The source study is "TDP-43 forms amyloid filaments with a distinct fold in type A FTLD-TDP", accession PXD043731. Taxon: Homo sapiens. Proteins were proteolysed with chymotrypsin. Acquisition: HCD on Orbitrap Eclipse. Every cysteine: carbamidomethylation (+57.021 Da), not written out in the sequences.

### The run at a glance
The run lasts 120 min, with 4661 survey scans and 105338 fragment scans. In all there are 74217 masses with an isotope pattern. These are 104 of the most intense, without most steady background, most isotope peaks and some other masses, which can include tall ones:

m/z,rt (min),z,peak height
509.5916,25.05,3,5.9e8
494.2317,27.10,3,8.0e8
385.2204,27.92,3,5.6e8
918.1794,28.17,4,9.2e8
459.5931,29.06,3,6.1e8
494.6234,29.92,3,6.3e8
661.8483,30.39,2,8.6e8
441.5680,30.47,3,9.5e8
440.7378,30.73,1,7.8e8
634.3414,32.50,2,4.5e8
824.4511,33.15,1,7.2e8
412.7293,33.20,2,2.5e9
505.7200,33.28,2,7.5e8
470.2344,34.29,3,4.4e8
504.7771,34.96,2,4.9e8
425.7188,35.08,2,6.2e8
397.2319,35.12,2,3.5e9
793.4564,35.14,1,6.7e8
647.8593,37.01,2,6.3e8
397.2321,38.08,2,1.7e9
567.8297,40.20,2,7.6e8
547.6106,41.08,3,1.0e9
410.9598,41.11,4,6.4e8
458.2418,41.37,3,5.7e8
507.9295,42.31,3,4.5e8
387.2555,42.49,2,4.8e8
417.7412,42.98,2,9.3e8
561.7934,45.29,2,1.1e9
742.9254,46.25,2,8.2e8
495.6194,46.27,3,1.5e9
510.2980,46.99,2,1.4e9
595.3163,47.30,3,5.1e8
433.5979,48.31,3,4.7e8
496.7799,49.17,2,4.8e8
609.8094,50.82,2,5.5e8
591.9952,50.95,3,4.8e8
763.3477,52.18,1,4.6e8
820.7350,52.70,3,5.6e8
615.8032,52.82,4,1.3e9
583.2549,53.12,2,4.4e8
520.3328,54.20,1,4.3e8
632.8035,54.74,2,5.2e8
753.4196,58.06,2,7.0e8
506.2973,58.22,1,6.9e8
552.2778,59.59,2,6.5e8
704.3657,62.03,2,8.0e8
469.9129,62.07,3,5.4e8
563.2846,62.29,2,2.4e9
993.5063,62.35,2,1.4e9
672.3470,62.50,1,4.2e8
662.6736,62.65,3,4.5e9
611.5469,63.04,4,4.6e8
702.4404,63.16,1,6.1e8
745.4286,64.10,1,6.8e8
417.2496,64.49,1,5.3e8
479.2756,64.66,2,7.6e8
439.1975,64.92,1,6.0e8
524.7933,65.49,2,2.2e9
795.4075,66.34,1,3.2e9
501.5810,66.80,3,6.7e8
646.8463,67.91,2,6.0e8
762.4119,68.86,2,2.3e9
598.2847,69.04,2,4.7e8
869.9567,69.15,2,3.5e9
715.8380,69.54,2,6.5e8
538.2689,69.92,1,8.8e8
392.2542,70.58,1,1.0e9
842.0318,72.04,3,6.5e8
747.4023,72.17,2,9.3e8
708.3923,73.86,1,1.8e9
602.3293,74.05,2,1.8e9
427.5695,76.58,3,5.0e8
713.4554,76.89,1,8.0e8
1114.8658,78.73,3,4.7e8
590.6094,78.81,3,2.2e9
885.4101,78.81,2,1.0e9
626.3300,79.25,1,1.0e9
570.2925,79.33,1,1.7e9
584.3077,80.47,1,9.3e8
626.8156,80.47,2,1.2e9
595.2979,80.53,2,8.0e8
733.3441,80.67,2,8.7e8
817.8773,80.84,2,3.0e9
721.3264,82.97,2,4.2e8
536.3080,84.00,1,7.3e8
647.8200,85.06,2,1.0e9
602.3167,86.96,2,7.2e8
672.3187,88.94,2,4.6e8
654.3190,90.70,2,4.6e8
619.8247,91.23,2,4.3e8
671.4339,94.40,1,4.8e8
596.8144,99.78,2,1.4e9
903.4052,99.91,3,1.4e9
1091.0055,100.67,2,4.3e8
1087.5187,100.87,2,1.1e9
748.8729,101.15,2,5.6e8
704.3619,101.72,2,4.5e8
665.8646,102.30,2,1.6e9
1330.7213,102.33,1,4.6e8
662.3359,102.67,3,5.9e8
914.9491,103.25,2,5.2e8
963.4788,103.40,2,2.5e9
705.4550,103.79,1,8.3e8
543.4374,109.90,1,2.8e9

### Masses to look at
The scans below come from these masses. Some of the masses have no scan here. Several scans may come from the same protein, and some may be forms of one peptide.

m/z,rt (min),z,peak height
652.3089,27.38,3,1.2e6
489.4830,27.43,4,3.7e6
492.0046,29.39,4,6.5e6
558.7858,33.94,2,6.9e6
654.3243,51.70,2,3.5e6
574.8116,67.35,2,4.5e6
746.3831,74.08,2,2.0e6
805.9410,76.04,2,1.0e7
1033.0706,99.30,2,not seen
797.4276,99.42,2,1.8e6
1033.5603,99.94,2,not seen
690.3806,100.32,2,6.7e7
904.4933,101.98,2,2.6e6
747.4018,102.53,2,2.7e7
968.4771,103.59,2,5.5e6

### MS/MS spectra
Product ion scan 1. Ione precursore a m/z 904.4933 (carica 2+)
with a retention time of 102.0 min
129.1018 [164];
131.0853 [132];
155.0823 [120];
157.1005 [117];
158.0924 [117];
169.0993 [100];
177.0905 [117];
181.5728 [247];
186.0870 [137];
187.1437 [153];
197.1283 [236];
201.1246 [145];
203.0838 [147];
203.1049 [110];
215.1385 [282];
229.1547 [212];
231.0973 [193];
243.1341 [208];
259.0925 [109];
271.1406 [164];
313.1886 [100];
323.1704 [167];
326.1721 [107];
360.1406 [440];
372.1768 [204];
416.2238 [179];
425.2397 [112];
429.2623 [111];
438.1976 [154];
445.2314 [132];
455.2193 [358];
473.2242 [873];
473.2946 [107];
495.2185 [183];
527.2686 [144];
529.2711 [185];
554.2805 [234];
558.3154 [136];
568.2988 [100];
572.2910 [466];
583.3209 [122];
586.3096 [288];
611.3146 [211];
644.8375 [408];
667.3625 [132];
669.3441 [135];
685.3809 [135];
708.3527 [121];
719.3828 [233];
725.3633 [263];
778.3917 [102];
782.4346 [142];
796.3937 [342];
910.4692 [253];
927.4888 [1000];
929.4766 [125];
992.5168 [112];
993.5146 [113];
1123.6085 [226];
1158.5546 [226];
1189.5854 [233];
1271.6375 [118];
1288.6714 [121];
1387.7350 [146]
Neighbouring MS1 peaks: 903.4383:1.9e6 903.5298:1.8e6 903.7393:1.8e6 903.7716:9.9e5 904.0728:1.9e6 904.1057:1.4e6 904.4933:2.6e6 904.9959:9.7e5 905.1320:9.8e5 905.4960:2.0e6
Best hit: ITEELVPVPGSVNGVNAL
How sure: 0.90
Protein: Excitatory amino acid transporter 1 (SLC1A3, P43003)
Annotation:
| m/z | ion |
|---|---|
| 927.4888 | y10+ |
| 1123.6085 | y12+ |
| 215.1385 | b2+ |
| 473.2242 | b4+ |
| 586.3096 | b5+ |
| 685.3809 | b6+ |
| 782.4346 | b7+ |
| 910.4692 | y10-NH3+ |
| 197.1283 | b2-H2O+ |
| 326.1721 | b3-H2O+ |
| 455.2193 | b4-H2O+ |
| 568.2988 | b5-H2O+ |
| 667.3625 | b6-H2O+ |
| 187.1437 | a2+ |
| 445.2314 | a4+ |
| 558.3154 | a5+ |
| 271.1406 | internal VNG |
| 360.1406 | internal TEE |
| 372.1768 | internal EEL |

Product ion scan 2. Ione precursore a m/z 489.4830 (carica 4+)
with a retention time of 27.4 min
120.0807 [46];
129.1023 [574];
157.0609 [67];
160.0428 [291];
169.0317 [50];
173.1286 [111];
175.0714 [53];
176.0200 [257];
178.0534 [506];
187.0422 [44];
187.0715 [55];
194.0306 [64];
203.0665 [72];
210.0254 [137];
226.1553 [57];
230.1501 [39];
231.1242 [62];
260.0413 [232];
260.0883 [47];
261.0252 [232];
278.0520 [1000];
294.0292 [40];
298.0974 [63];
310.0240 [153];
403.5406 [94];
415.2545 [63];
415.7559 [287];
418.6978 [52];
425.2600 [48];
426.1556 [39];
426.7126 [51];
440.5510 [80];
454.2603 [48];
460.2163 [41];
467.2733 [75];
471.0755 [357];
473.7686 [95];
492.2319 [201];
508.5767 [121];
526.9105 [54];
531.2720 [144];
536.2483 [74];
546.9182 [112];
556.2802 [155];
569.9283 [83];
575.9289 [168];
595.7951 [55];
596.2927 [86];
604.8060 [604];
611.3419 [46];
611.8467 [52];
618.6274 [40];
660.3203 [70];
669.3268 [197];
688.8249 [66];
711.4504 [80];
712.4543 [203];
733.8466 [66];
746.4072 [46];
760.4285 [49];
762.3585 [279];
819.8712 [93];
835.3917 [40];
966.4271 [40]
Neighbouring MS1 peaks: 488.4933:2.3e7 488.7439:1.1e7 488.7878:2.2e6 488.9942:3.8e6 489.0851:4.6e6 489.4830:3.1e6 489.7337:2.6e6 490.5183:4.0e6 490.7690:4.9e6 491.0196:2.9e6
Best hit: TKSN(deam)GEEPKMGGRMERF
How sure: 0.95
Protein: Excitatory amino acid transporter 1 (SLC1A3, P43003)
Annotation:
| m/z | ion |
|---|---|
| 426.7126 | y7++ |
| 492.2319 | y8++ |
| 556.2802 | y9++ |
| 604.8060 | y10++ |
| 403.5406 | y10+++ |
| 669.3268 | y11++ |
| 733.8466 | y12++ |
| 762.3585 | y13++ |
| 508.5767 | y13+++ |
| 819.8712 | y14++ |
| 546.9182 | y14+++ |
| 575.9289 | y15+++ |
| 618.6274 | y16+++ |
| 230.1501 | b2+ |
| 835.3917 | y7-NH3+ |
| 966.4271 | y8-NH3+ |
| 595.7951 | y10-H2O++ |
| 596.2927 | y10-NH3++ |
| 660.3203 | y11-H2O++ |
| 260.0883 | internal SN(deam)G |
| 120.0807 | imm. F |

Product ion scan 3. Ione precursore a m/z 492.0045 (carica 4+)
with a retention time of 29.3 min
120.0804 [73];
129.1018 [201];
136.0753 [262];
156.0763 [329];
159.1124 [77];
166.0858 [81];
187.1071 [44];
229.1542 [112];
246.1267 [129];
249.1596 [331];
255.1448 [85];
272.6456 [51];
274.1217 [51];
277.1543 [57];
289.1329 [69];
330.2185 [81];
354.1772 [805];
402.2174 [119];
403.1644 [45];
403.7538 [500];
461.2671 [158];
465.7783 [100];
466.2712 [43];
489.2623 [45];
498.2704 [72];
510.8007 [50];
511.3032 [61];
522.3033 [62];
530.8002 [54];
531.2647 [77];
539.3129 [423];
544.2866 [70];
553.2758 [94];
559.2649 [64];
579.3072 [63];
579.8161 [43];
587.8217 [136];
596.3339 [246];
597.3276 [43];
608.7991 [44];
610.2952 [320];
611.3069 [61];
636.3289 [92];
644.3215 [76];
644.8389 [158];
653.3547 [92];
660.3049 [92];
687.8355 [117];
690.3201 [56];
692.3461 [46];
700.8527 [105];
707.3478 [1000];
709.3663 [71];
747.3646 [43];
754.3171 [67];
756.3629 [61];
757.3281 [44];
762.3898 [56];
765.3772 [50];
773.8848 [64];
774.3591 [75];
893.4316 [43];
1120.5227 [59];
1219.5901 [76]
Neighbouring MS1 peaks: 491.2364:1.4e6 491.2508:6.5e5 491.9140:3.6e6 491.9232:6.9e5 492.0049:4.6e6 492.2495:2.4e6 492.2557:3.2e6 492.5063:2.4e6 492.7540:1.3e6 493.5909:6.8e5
Best hit: KCIEENNGVDKRISRF
How sure: 0.45
Also possible: KCLEENNGVDKRVTRF (0.40)
More than one sequence is compatible with the scan.
Annotation, taking the likeliest candidate:
| m/z | ion |
|---|---|
| 166.0858 | y1+ |
| 522.3033 | y4+ |
| 403.7538 | y6++ |
| 461.2671 | y7++ |
| 510.8007 | y8++ |
| 539.3129 | y9++ |
| 596.3339 | y10++ |
| 653.3547 | y11++ |
| 289.1329 | b2+ |
| 402.2174 | b3+ |
| 531.2647 | b4+ |
| 660.3049 | b5+ |
| 530.8002 | y9-NH3++ |
| 587.8217 | y10-NH3++ |
| 644.8389 | y11-NH3++ |
| 709.3663 | y12-NH3++ |
| 773.8848 | y13-NH3++ |
| 403.1644 | internal CIE |
| 120.0804 | imm. F |
| 511.3032 | y8++ isotope |

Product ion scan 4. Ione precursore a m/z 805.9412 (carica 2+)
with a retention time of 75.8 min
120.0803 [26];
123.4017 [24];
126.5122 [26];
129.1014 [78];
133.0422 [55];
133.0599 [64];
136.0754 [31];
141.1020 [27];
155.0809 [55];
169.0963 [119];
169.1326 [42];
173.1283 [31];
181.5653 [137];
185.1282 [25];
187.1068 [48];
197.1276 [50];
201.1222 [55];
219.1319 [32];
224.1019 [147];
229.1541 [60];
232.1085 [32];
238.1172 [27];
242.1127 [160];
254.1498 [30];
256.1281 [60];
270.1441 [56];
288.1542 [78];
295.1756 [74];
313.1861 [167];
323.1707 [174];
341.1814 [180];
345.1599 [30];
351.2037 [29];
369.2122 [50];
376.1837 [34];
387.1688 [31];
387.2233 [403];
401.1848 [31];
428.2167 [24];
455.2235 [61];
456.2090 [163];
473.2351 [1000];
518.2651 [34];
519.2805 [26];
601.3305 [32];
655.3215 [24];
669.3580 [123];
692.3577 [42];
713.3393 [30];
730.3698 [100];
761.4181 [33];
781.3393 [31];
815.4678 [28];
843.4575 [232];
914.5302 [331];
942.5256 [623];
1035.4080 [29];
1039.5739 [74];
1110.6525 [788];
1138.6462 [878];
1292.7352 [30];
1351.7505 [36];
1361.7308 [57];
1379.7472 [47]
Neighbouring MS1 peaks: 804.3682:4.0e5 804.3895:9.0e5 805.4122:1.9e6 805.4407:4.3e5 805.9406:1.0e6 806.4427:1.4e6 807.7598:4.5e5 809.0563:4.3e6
Best hit: TRITEELVPVPGSVN
How sure: 0.99
Protein: Excitatory amino acid transporter 1 (SLC1A3, P43003)
Annotation:
| m/z | ion |
|---|---|
| 133.0599 | y1+ |
| 376.1837 | y4+ |
| 473.2351 | y5+ |
| 669.3580 | y7+ |
| 601.3305 | b5+ |
| 730.3698 | b6+ |
| 843.4575 | b7+ |
| 942.5256 | b8+ |
| 1039.5739 | b9+ |
| 1138.6462 | b10+ |
| 1292.7352 | b12+ |
| 1379.7472 | b13+ |
| 455.2235 | y5-H2O+ |
| 456.2090 | y5-NH3+ |
| 713.3393 | b6-NH3+ |
| 1361.7308 | b13-H2O+ |
| 815.4678 | a7+ |
| 914.5302 | a8+ |
| 1110.6525 | a10+ |
| 1351.7505 | a13+ |
| 155.0809 | internal PG |
| 169.0963 | internal SV-H2O |
| 169.1326 | internal VP-CO |
| 187.1068 | internal SV |
| 197.1276 | internal VP |
| 224.1019 | internal PGS-H2O |
| 242.1127 | internal PGS |
| 254.1498 | internal VPG |
| 341.1814 | internal VPGS |
| 351.2037 | internal PVPG |

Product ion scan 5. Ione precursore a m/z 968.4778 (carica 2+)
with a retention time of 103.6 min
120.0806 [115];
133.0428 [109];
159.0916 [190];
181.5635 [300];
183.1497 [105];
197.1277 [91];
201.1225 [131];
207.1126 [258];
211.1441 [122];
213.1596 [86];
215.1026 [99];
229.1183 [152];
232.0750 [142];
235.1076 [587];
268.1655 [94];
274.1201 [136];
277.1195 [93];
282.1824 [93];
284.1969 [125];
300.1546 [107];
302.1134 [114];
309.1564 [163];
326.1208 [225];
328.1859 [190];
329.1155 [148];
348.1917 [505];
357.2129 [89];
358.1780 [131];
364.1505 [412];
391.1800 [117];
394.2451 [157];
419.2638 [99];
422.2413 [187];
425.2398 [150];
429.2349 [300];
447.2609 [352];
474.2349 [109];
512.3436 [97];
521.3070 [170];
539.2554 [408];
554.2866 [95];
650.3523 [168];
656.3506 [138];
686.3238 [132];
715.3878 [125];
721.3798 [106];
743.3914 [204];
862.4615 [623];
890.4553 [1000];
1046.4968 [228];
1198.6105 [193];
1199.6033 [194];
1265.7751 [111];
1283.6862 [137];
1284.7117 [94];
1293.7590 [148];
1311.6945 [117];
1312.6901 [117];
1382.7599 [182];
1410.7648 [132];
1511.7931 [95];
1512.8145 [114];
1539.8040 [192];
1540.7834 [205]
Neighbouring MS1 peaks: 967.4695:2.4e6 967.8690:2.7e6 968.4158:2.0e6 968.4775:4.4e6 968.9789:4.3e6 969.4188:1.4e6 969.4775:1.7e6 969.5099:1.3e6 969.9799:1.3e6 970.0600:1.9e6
Best hit: DLIRNMFPPNLVEACF
How sure: 0.99
Protein: Excitatory amino acid transporter 1 (SLC1A3, P43003) (or a close relative)
Annotation:
| m/z | ion |
|---|---|
| 326.1208 | y2+ |
| 1046.4968 | y9+ |
| 229.1183 | b2+ |
| 743.3914 | b6+ |
| 890.4553 | b7+ |
| 1198.6105 | b10+ |
| 1311.6945 | b11+ |
| 656.3506 | b11++ |
| 1410.7648 | b12+ |
| 1539.8040 | b13+ |
| 201.1225 | a2+ |
| 862.4615 | a7+ |
| 1382.7599 | a12+ |
| 300.1546 | internal VEA |
| 309.1564 | internal PPN |
| 422.2413 | internal PPNL |
| 521.3070 | internal PPNLV |
| 650.3523 | internal PPNLVE |
| 120.0806 | imm. F |
| 133.0428 | imm. C(cam) |
| 1199.6033 | b10+ isotope |
| 1312.6901 | b11+ isotope |

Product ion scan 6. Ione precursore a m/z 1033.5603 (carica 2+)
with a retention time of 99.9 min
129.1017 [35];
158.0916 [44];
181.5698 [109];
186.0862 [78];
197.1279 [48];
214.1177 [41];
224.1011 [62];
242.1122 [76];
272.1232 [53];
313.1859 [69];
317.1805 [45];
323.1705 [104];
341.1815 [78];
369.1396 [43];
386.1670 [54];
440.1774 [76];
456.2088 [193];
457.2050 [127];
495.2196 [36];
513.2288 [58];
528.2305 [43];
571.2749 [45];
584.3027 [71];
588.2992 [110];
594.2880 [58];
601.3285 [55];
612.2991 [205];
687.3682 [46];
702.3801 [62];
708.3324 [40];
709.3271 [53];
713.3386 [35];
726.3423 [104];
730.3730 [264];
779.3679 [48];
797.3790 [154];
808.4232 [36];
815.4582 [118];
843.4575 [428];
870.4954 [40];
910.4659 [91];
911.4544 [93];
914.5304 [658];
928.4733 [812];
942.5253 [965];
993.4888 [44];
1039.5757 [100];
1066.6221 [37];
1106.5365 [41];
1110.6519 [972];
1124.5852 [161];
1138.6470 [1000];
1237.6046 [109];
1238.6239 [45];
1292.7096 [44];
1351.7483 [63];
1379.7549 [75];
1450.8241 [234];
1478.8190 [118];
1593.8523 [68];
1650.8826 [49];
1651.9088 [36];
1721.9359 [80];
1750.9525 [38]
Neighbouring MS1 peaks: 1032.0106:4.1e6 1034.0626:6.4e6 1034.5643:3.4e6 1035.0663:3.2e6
Relative to scan 4, this peptide measures about 455.24 Da heavier. Recurring here: that scan's b5+, b6+, b7+, b8+, b9+, b10+, b12+ and b13+. Moved by the same mass: that scan's y1+ to 588.2992 (y6+ here), y5+ to 928.4733 (y10+ here), y7+ to 1124.5852 (y12+ here).
Best hit: TRITEELVPVPGSVN(deam)GVNAL
How sure: 0.98
Protein: Excitatory amino acid transporter 1 (SLC1A3, P43003)
Annotation:
| m/z | ion |
|---|---|
| 317.1805 | y3+ |
| 588.2992 | y6+ |
| 687.3682 | y7+ |
| 928.4733 | y10+ |
| 1124.5852 | y12+ |
| 601.3285 | b5+ |
| 730.3730 | b6+ |
| 843.4575 | b7+ |
| 942.5253 | b8+ |
| 1039.5757 | b9+ |
| 1138.6470 | b10+ |
| 1292.7096 | b12+ |
| 1379.7549 | b13+ |
| 1478.8190 | b14+ |
| 1593.8523 | b15+ |
| 1650.8826 | b16+ |
| 571.2749 | y6-NH3+ |
| 910.4659 | y10-H2O+ |
| 911.4544 | y10-NH3+ |
| 584.3027 | b5-NH3+ |
| 713.3386 | b6-NH3+ |
| 702.3801 | a6+ |
| 815.4582 | a7+ |
| 914.5304 | a8+ |
| 1110.6519 | a10+ |
| 1450.8241 | a14+ |
| 158.0916 | internal NA-CO |
| 186.0862 | internal NA |
| 197.1279 | internal VP |
| 214.1177 | internal VN |
| 224.1011 | internal PGS-H2O |
| 242.1122 | internal PGS |
| 272.1232 | internal VN(deam)G |
| 341.1815 | internal VPGS |
| 386.1670 | internal N(deam)GVN |
| 456.2088 | internal PGSVN(deam) |
| 513.2288 | internal PGSVN(deam)G |

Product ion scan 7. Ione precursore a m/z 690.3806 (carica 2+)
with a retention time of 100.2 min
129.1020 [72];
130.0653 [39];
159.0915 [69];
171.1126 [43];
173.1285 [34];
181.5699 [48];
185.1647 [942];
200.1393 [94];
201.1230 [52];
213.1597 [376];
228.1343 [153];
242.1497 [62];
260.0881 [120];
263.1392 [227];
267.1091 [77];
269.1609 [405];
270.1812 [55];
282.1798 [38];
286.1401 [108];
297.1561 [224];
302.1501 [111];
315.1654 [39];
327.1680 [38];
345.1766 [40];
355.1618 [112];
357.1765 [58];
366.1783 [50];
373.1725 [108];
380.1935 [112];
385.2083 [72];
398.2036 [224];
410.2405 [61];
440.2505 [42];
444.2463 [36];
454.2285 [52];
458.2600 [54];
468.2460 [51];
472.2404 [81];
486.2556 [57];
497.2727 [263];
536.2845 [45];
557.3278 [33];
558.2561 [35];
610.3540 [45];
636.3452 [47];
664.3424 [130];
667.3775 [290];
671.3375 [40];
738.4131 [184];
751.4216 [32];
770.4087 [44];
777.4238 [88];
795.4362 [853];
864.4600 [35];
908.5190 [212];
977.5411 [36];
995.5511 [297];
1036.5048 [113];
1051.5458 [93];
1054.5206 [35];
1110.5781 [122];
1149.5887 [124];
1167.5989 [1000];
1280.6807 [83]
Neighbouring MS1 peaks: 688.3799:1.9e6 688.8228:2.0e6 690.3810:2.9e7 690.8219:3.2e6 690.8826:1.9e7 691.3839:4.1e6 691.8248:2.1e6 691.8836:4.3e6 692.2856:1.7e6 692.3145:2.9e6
Best hit: VLGDSLGAGIVEHL
How sure: 0.99
Protein: Excitatory amino acid transporter 1 (SLC1A3, P43003)
Annotation:
| m/z | ion |
|---|---|
| 269.1609 | y2+ |
| 398.2036 | y3+ |
| 497.2727 | y4+ |
| 610.3540 | y5+ |
| 667.3775 | y6+ |
| 738.4131 | y7+ |
| 795.4362 | y8+ |
| 908.5190 | y9+ |
| 995.5511 | y10+ |
| 1110.5781 | y11+ |
| 1167.5989 | y12+ |
| 1280.6807 | y13+ |
| 213.1597 | b2+ |
| 270.1812 | b3+ |
| 385.2083 | b4+ |
| 472.2404 | b5+ |
| 770.4087 | b9+ |
| 380.1935 | y3-H2O+ |
| 777.4238 | y8-H2O+ |
| 977.5411 | y10-H2O+ |
| 1149.5887 | y12-H2O+ |
| 454.2285 | b5-H2O+ |
| 185.1647 | a2+ |
| 444.2463 | a5+ |
| 171.1126 | internal LG |
| 173.1285 | internal SL-CO |
| 201.1230 | internal SL |
| 242.1497 | internal LGA |
| 260.0881 | internal GDS |
| 267.1091 | internal EH |
| 286.1401 | internal LGD |
| 366.1783 | internal VEH |
| 373.1725 | internal LGDS |

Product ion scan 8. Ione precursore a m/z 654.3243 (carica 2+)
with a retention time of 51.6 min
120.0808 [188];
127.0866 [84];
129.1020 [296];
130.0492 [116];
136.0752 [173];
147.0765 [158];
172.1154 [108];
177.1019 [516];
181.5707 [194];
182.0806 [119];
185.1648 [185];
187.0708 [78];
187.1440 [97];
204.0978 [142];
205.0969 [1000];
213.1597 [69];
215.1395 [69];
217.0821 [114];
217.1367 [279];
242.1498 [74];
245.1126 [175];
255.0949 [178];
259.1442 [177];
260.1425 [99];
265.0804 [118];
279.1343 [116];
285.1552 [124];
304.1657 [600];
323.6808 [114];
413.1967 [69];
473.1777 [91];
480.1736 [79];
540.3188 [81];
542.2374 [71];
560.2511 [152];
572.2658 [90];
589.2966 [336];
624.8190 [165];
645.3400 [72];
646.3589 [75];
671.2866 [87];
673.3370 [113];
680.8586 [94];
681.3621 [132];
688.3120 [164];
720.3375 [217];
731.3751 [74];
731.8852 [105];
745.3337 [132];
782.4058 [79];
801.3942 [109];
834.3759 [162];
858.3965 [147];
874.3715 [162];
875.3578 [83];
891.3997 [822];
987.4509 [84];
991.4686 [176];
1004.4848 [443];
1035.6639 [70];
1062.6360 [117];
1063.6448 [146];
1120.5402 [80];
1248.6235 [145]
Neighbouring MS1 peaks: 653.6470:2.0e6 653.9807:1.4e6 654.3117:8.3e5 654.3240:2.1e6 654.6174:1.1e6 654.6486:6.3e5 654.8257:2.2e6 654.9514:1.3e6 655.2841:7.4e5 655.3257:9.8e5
Best hit: GFVIGNMKEQGQ
How sure: 0.99
Protein: Excitatory amino acid transporter 1 (SLC1A3, P43003)
Annotation:
| m/z | ion |
|---|---|
| 147.0765 | y1+ |
| 204.0978 | y2+ |
| 589.2966 | y5+ |
| 720.3375 | y6+ |
| 834.3759 | y7+ |
| 891.3997 | y8+ |
| 1004.4848 | y9+ |
| 205.0969 | b2+ |
| 304.1657 | b3+ |
| 130.0492 | y1-NH3+ |
| 187.0708 | y2-NH3+ |
| 572.2658 | y5-NH3+ |
| 874.3715 | y8-NH3+ |
| 987.4509 | y9-NH3+ |
| 177.1019 | a2+ |
| 185.1648 | internal VI-CO |
| 213.1597 | internal VI |
| 260.1425 | internal MK |
| 285.1552 | internal IGN |
| 120.0808 | imm. F |

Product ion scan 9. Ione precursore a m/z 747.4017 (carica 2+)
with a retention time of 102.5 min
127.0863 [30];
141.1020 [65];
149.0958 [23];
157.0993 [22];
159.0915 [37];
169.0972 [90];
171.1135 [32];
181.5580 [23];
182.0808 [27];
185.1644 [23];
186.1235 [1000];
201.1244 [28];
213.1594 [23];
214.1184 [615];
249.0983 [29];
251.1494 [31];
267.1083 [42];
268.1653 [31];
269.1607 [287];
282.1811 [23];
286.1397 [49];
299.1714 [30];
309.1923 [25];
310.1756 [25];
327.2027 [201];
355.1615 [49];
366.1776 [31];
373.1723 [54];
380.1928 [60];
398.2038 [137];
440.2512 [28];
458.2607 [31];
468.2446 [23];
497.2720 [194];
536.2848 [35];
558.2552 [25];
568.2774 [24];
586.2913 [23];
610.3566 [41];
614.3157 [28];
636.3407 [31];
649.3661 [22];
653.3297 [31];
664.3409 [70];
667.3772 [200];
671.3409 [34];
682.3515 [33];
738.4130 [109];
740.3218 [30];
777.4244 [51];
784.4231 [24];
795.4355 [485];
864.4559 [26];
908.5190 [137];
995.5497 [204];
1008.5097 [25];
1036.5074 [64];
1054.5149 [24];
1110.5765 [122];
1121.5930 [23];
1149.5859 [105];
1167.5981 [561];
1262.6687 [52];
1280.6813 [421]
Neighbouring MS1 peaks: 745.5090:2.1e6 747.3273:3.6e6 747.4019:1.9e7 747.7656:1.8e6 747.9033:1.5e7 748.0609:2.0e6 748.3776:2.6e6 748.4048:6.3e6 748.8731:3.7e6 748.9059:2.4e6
Relative to scan 7, the neutral mass is about 114.04 Da heavier. Shared peaks include scan 7's y6+, y7+, y8+, y9+, y10+, y11+, y12+ and y13+. Shifted by that mass: that scan's b2+ to 327.2027 (b3+ here).
Best hit: NVLGDSLGAGIVEHL
How sure: 0.99
Protein: Excitatory amino acid transporter 1 (SLC1A3, P43003)
Annotation:
| m/z | ion |
|---|---|
| 269.1607 | y2+ |
| 398.2038 | y3+ |
| 497.2720 | y4+ |
| 610.3566 | y5+ |
| 667.3772 | y6+ |
| 738.4130 | y7+ |
| 795.4355 | y8+ |
| 908.5190 | y9+ |
| 995.5497 | y10+ |
| 1110.5765 | y11+ |
| 1167.5981 | y12+ |
| 1280.6813 | y13+ |
| 214.1184 | b2+ |
| 327.2027 | b3+ |
| 251.1494 | y2-H2O+ |
| 380.1928 | y3-H2O+ |
| 649.3661 | y6-H2O+ |
| 777.4244 | y8-H2O+ |
| 1149.5859 | y12-H2O+ |
| 1262.6687 | y13-H2O+ |
| 309.1923 | b3-H2O+ |
| 310.1756 | b3-NH3+ |
| 568.2774 | b6-H2O+ |
| 186.1235 | a2+ |
| 171.1135 | internal LG |
| 185.1644 | internal VL-CO |
| 201.1244 | internal SL |
| 213.1594 | internal VL |
| 249.0983 | internal EH-H2O |
| 267.1083 | internal EH |
| 286.1397 | internal LGD |
| 299.1714 | internal LGAG |
| 366.1776 | internal VEH |
| 373.1723 | internal LGDS |

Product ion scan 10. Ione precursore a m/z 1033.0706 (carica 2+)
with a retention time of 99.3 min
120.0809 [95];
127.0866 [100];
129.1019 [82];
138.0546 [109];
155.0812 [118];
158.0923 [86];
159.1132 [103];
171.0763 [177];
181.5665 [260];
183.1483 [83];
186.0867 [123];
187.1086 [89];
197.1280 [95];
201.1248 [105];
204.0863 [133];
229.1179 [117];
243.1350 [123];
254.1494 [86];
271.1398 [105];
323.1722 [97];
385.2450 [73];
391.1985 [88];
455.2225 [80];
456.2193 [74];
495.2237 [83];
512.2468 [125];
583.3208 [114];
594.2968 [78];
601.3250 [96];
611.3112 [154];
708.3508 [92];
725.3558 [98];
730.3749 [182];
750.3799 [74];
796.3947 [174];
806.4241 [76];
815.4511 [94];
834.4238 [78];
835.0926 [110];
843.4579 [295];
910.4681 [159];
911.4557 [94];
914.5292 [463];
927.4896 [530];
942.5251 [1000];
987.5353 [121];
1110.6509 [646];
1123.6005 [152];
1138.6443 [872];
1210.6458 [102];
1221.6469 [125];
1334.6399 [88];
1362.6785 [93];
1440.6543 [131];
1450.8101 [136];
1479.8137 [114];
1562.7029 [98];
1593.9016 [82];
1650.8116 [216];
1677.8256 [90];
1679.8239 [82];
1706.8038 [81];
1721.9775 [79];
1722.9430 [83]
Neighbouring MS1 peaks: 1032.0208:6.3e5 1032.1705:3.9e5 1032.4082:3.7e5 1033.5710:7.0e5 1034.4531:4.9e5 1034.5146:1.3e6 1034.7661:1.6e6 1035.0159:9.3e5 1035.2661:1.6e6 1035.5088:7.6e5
Compared with scan 6, the neutral mass is about 0.98 Da lighter. Shared peaks include that scan's b5+, b6+, b7+, b8+ and b10+. Shifted by that mass: scan 6's y10+ to 927.4896, y12+ to 1123.6005.
Best hit: TRITEELVPVPGSVNGVNAL
How sure: 0.90
Protein: Excitatory amino acid transporter 1 (SLC1A3, P43003)
Annotation:
| m/z | ion |
|---|---|
| 927.4896 | y10+ |
| 1123.6005 | y12+ |
| 601.3250 | b5+ |
| 730.3749 | b6+ |
| 843.4579 | b7+ |
| 942.5251 | b8+ |
| 1138.6443 | b10+ |
| 910.4681 | y10-NH3+ |
| 583.3208 | b5-H2O+ |
| 914.5292 | a8+ |
| 1110.6509 | a10+ |
| 254.1494 | internal VPG |
| 271.1398 | internal VNG |
| 455.2225 | internal PGSVN |
| 512.2468 | internal PGSVNG |

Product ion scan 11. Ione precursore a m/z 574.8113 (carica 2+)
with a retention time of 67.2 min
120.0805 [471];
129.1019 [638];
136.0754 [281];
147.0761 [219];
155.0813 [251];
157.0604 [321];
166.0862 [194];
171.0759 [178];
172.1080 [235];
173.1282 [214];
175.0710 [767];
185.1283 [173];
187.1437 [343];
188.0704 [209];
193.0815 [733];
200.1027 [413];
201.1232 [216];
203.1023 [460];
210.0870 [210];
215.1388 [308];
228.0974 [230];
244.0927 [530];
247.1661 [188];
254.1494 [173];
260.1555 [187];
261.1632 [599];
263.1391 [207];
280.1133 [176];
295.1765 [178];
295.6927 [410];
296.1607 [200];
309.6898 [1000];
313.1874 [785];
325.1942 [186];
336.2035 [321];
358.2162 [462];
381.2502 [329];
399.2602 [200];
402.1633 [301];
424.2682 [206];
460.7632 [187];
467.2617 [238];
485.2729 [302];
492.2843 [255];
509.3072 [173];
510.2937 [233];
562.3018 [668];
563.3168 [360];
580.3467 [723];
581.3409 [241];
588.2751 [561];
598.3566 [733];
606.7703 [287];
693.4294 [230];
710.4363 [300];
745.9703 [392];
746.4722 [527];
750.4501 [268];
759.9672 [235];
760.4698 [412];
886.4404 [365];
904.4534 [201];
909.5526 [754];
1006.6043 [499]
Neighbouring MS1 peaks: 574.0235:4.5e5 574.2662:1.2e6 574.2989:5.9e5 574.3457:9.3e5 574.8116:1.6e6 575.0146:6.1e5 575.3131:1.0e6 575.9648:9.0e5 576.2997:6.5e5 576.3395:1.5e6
Best hit: QALITALGTSSS
How sure: 0.90
Protein: Excitatory amino acid transporter 1 (SLC1A3, P43003)
Annotation:
| m/z | ion |
|---|---|
| 193.0815 | y2+ |
| 280.1133 | y3+ |
| 200.1027 | b2+ |
| 313.1874 | b3+ |
| 598.3566 | b6+ |
| 175.0710 | y2-H2O+ |
| 295.1765 | b3-H2O+ |
| 296.1607 | b3-NH3+ |
| 509.3072 | b5-H2O+ |
| 510.2937 | b5-NH3+ |
| 580.3467 | b6-H2O+ |
| 693.4294 | b7-H2O+ |
| 750.4501 | b8-H2O+ |
| 172.1080 | a2+ |
| 399.2602 | internal ALIT |

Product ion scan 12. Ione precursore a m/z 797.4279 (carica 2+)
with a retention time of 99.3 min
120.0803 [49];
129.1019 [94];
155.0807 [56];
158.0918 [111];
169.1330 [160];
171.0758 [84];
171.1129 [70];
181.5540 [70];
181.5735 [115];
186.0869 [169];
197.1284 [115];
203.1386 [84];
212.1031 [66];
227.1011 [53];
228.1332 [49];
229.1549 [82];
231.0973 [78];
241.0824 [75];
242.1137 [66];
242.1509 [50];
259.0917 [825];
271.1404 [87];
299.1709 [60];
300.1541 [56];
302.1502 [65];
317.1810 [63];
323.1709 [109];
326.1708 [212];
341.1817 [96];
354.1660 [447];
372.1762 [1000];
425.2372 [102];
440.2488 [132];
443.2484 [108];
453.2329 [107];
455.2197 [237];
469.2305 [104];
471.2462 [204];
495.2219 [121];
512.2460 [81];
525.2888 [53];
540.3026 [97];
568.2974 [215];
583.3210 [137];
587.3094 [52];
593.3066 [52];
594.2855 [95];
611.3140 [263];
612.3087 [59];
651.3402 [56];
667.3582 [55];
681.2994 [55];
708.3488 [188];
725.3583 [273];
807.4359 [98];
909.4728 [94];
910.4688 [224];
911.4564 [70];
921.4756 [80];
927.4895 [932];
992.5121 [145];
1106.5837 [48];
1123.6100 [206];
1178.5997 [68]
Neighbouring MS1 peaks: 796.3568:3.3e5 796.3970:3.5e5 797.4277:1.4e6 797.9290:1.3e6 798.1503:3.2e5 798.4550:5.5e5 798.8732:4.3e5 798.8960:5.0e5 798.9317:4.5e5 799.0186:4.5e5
Compared with scan 1, the neutral mass is about 214.13 Da lighter. Recurring here: scan 1's y10+ and y12+. Shifted by that mass: scan 1's b4+ to 259.0917 (b2+ here), b5+ to 372.1762 (b3+ here), b6+ to 471.2462 (b4+ here), b7+ to 568.2974 (b5+ here).
Best hit: EELVPVPGSVNGVNAL
How sure: 0.99
Protein: Excitatory amino acid transporter 1 (SLC1A3, P43003)
Annotation:
| m/z | ion |
|---|---|
| 203.1386 | y2+ |
| 317.1810 | y3+ |
| 587.3094 | y6+ |
| 927.4895 | y10+ |
| 1123.6100 | y12+ |
| 259.0917 | b2+ |
| 372.1762 | b3+ |
| 471.2462 | b4+ |
| 568.2974 | b5+ |
| 667.3582 | b6+ |
| 1178.5997 | b12+ |
| 299.1709 | y3-H2O+ |
| 300.1541 | y3-NH3+ |
| 909.4728 | y10-H2O+ |
| 910.4688 | y10-NH3+ |
| 1106.5837 | y12-NH3+ |
| 241.0824 | b2-H2O+ |
| 354.1660 | b3-H2O+ |
| 453.2329 | b4-H2O+ |
| 231.0973 | a2+ |
| 443.2484 | a4+ |
| 540.3026 | a5+ |
| 155.0807 | internal PG |
| 158.0918 | internal NA-CO |
| 169.1330 | internal VP-CO |
| 186.0869 | internal NA |
| 197.1284 | internal VP |
| 242.1137 | internal PGS |
| 271.1404 | internal VNG |
| 341.1817 | internal VPGS |
| 512.2460 | internal PGSVNG |

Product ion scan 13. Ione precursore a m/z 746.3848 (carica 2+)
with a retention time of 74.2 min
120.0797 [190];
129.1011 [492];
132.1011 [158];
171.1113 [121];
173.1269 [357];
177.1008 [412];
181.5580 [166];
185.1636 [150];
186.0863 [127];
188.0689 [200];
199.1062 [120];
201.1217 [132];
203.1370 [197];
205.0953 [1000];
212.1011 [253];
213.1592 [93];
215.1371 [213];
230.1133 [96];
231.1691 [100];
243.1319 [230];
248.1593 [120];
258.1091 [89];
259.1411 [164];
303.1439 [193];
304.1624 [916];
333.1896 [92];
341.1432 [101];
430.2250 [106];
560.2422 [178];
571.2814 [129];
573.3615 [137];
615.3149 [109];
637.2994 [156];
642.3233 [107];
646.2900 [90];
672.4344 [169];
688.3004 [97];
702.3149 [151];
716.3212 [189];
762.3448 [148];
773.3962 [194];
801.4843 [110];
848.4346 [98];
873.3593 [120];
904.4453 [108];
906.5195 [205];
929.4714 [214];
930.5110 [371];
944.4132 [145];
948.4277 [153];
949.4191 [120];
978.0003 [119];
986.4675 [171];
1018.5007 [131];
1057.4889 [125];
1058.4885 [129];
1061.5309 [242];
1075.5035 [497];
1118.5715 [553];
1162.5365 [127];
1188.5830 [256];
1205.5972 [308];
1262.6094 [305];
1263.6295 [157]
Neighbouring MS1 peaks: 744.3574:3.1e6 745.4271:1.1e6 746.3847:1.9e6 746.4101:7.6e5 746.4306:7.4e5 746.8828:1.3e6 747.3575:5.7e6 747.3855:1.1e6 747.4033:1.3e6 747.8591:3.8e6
Against scan 8, this peptide measures about 184.12 Da heavier. Recurring here: that scan's b2+ and b3+. Shifted by that mass: that scan's y6+ to 904.4453 (y8+ here), y7+ to 1018.5007 (y9+ here), y8+ to 1075.5035 (y10+ here), y9+ to 1188.5830 (y11+ here).
Best hit: GFVIGNMKEQGQAL
How sure: 0.99
Protein: Excitatory amino acid transporter 1 (SLC1A3, P43003)
Annotation:
| m/z | ion |
|---|---|
| 132.1011 | y1+ |
| 203.1370 | y2+ |
| 773.3962 | y7+ |
| 904.4453 | y8+ |
| 1018.5007 | y9+ |
| 1075.5035 | y10+ |
| 1188.5830 | y11+ |
| 205.0953 | b2+ |
| 304.1624 | b3+ |
| 1057.4889 | y10-H2O+ |
| 1058.4885 | y10-NH3+ |
| 571.2814 | b6-NH3+ |
| 702.3149 | b7-NH3+ |
| 177.1008 | a2+ |
| 120.0797 | imm. F |

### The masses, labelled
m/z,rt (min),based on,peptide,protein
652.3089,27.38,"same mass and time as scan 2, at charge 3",TKSN(deam)GEEPKMGGRMERF,SLC1A3
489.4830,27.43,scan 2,TKSN(deam)GEEPKMGGRMERF,SLC1A3
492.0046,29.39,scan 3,KCIEENNGVDKRISRF (only a guess),-
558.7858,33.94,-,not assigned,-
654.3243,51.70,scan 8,GFVIGNMKEQGQ,SLC1A3
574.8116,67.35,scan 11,QALITALGTSSS,SLC1A3
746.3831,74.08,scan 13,GFVIGNMKEQGQAL,SLC1A3
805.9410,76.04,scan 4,TRITEELVPVPGSVN,SLC1A3
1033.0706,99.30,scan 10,TRITEELVPVPGSVNGVNAL,SLC1A3
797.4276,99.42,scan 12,EELVPVPGSVNGVNAL,SLC1A3
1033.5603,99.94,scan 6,TRITEELVPVPGSVN(deam)GVNAL,SLC1A3
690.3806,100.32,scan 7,VLGDSLGAGIVEHL,SLC1A3
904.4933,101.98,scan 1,ITEELVPVPGSVNGVNAL,SLC1A3
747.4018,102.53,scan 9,NVLGDSLGAGIVEHL,SLC1A3
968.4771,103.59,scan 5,DLIRNMFPPNLVEACF,SLC1A3 (or a close relative)

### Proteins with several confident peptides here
- Scans 1, 2, 4, 5, 6, 7, 8, 9, 10, 11, 12 and 13: 11 peptides of Excitatory amino acid transporter 1 (SLC1A3, P43003). These scans cover residues 2-18, 172-187, 225-244, 254-267, 354-365 and 483-497 of its 542 residues. 1 of the peptides could also come from a close relative.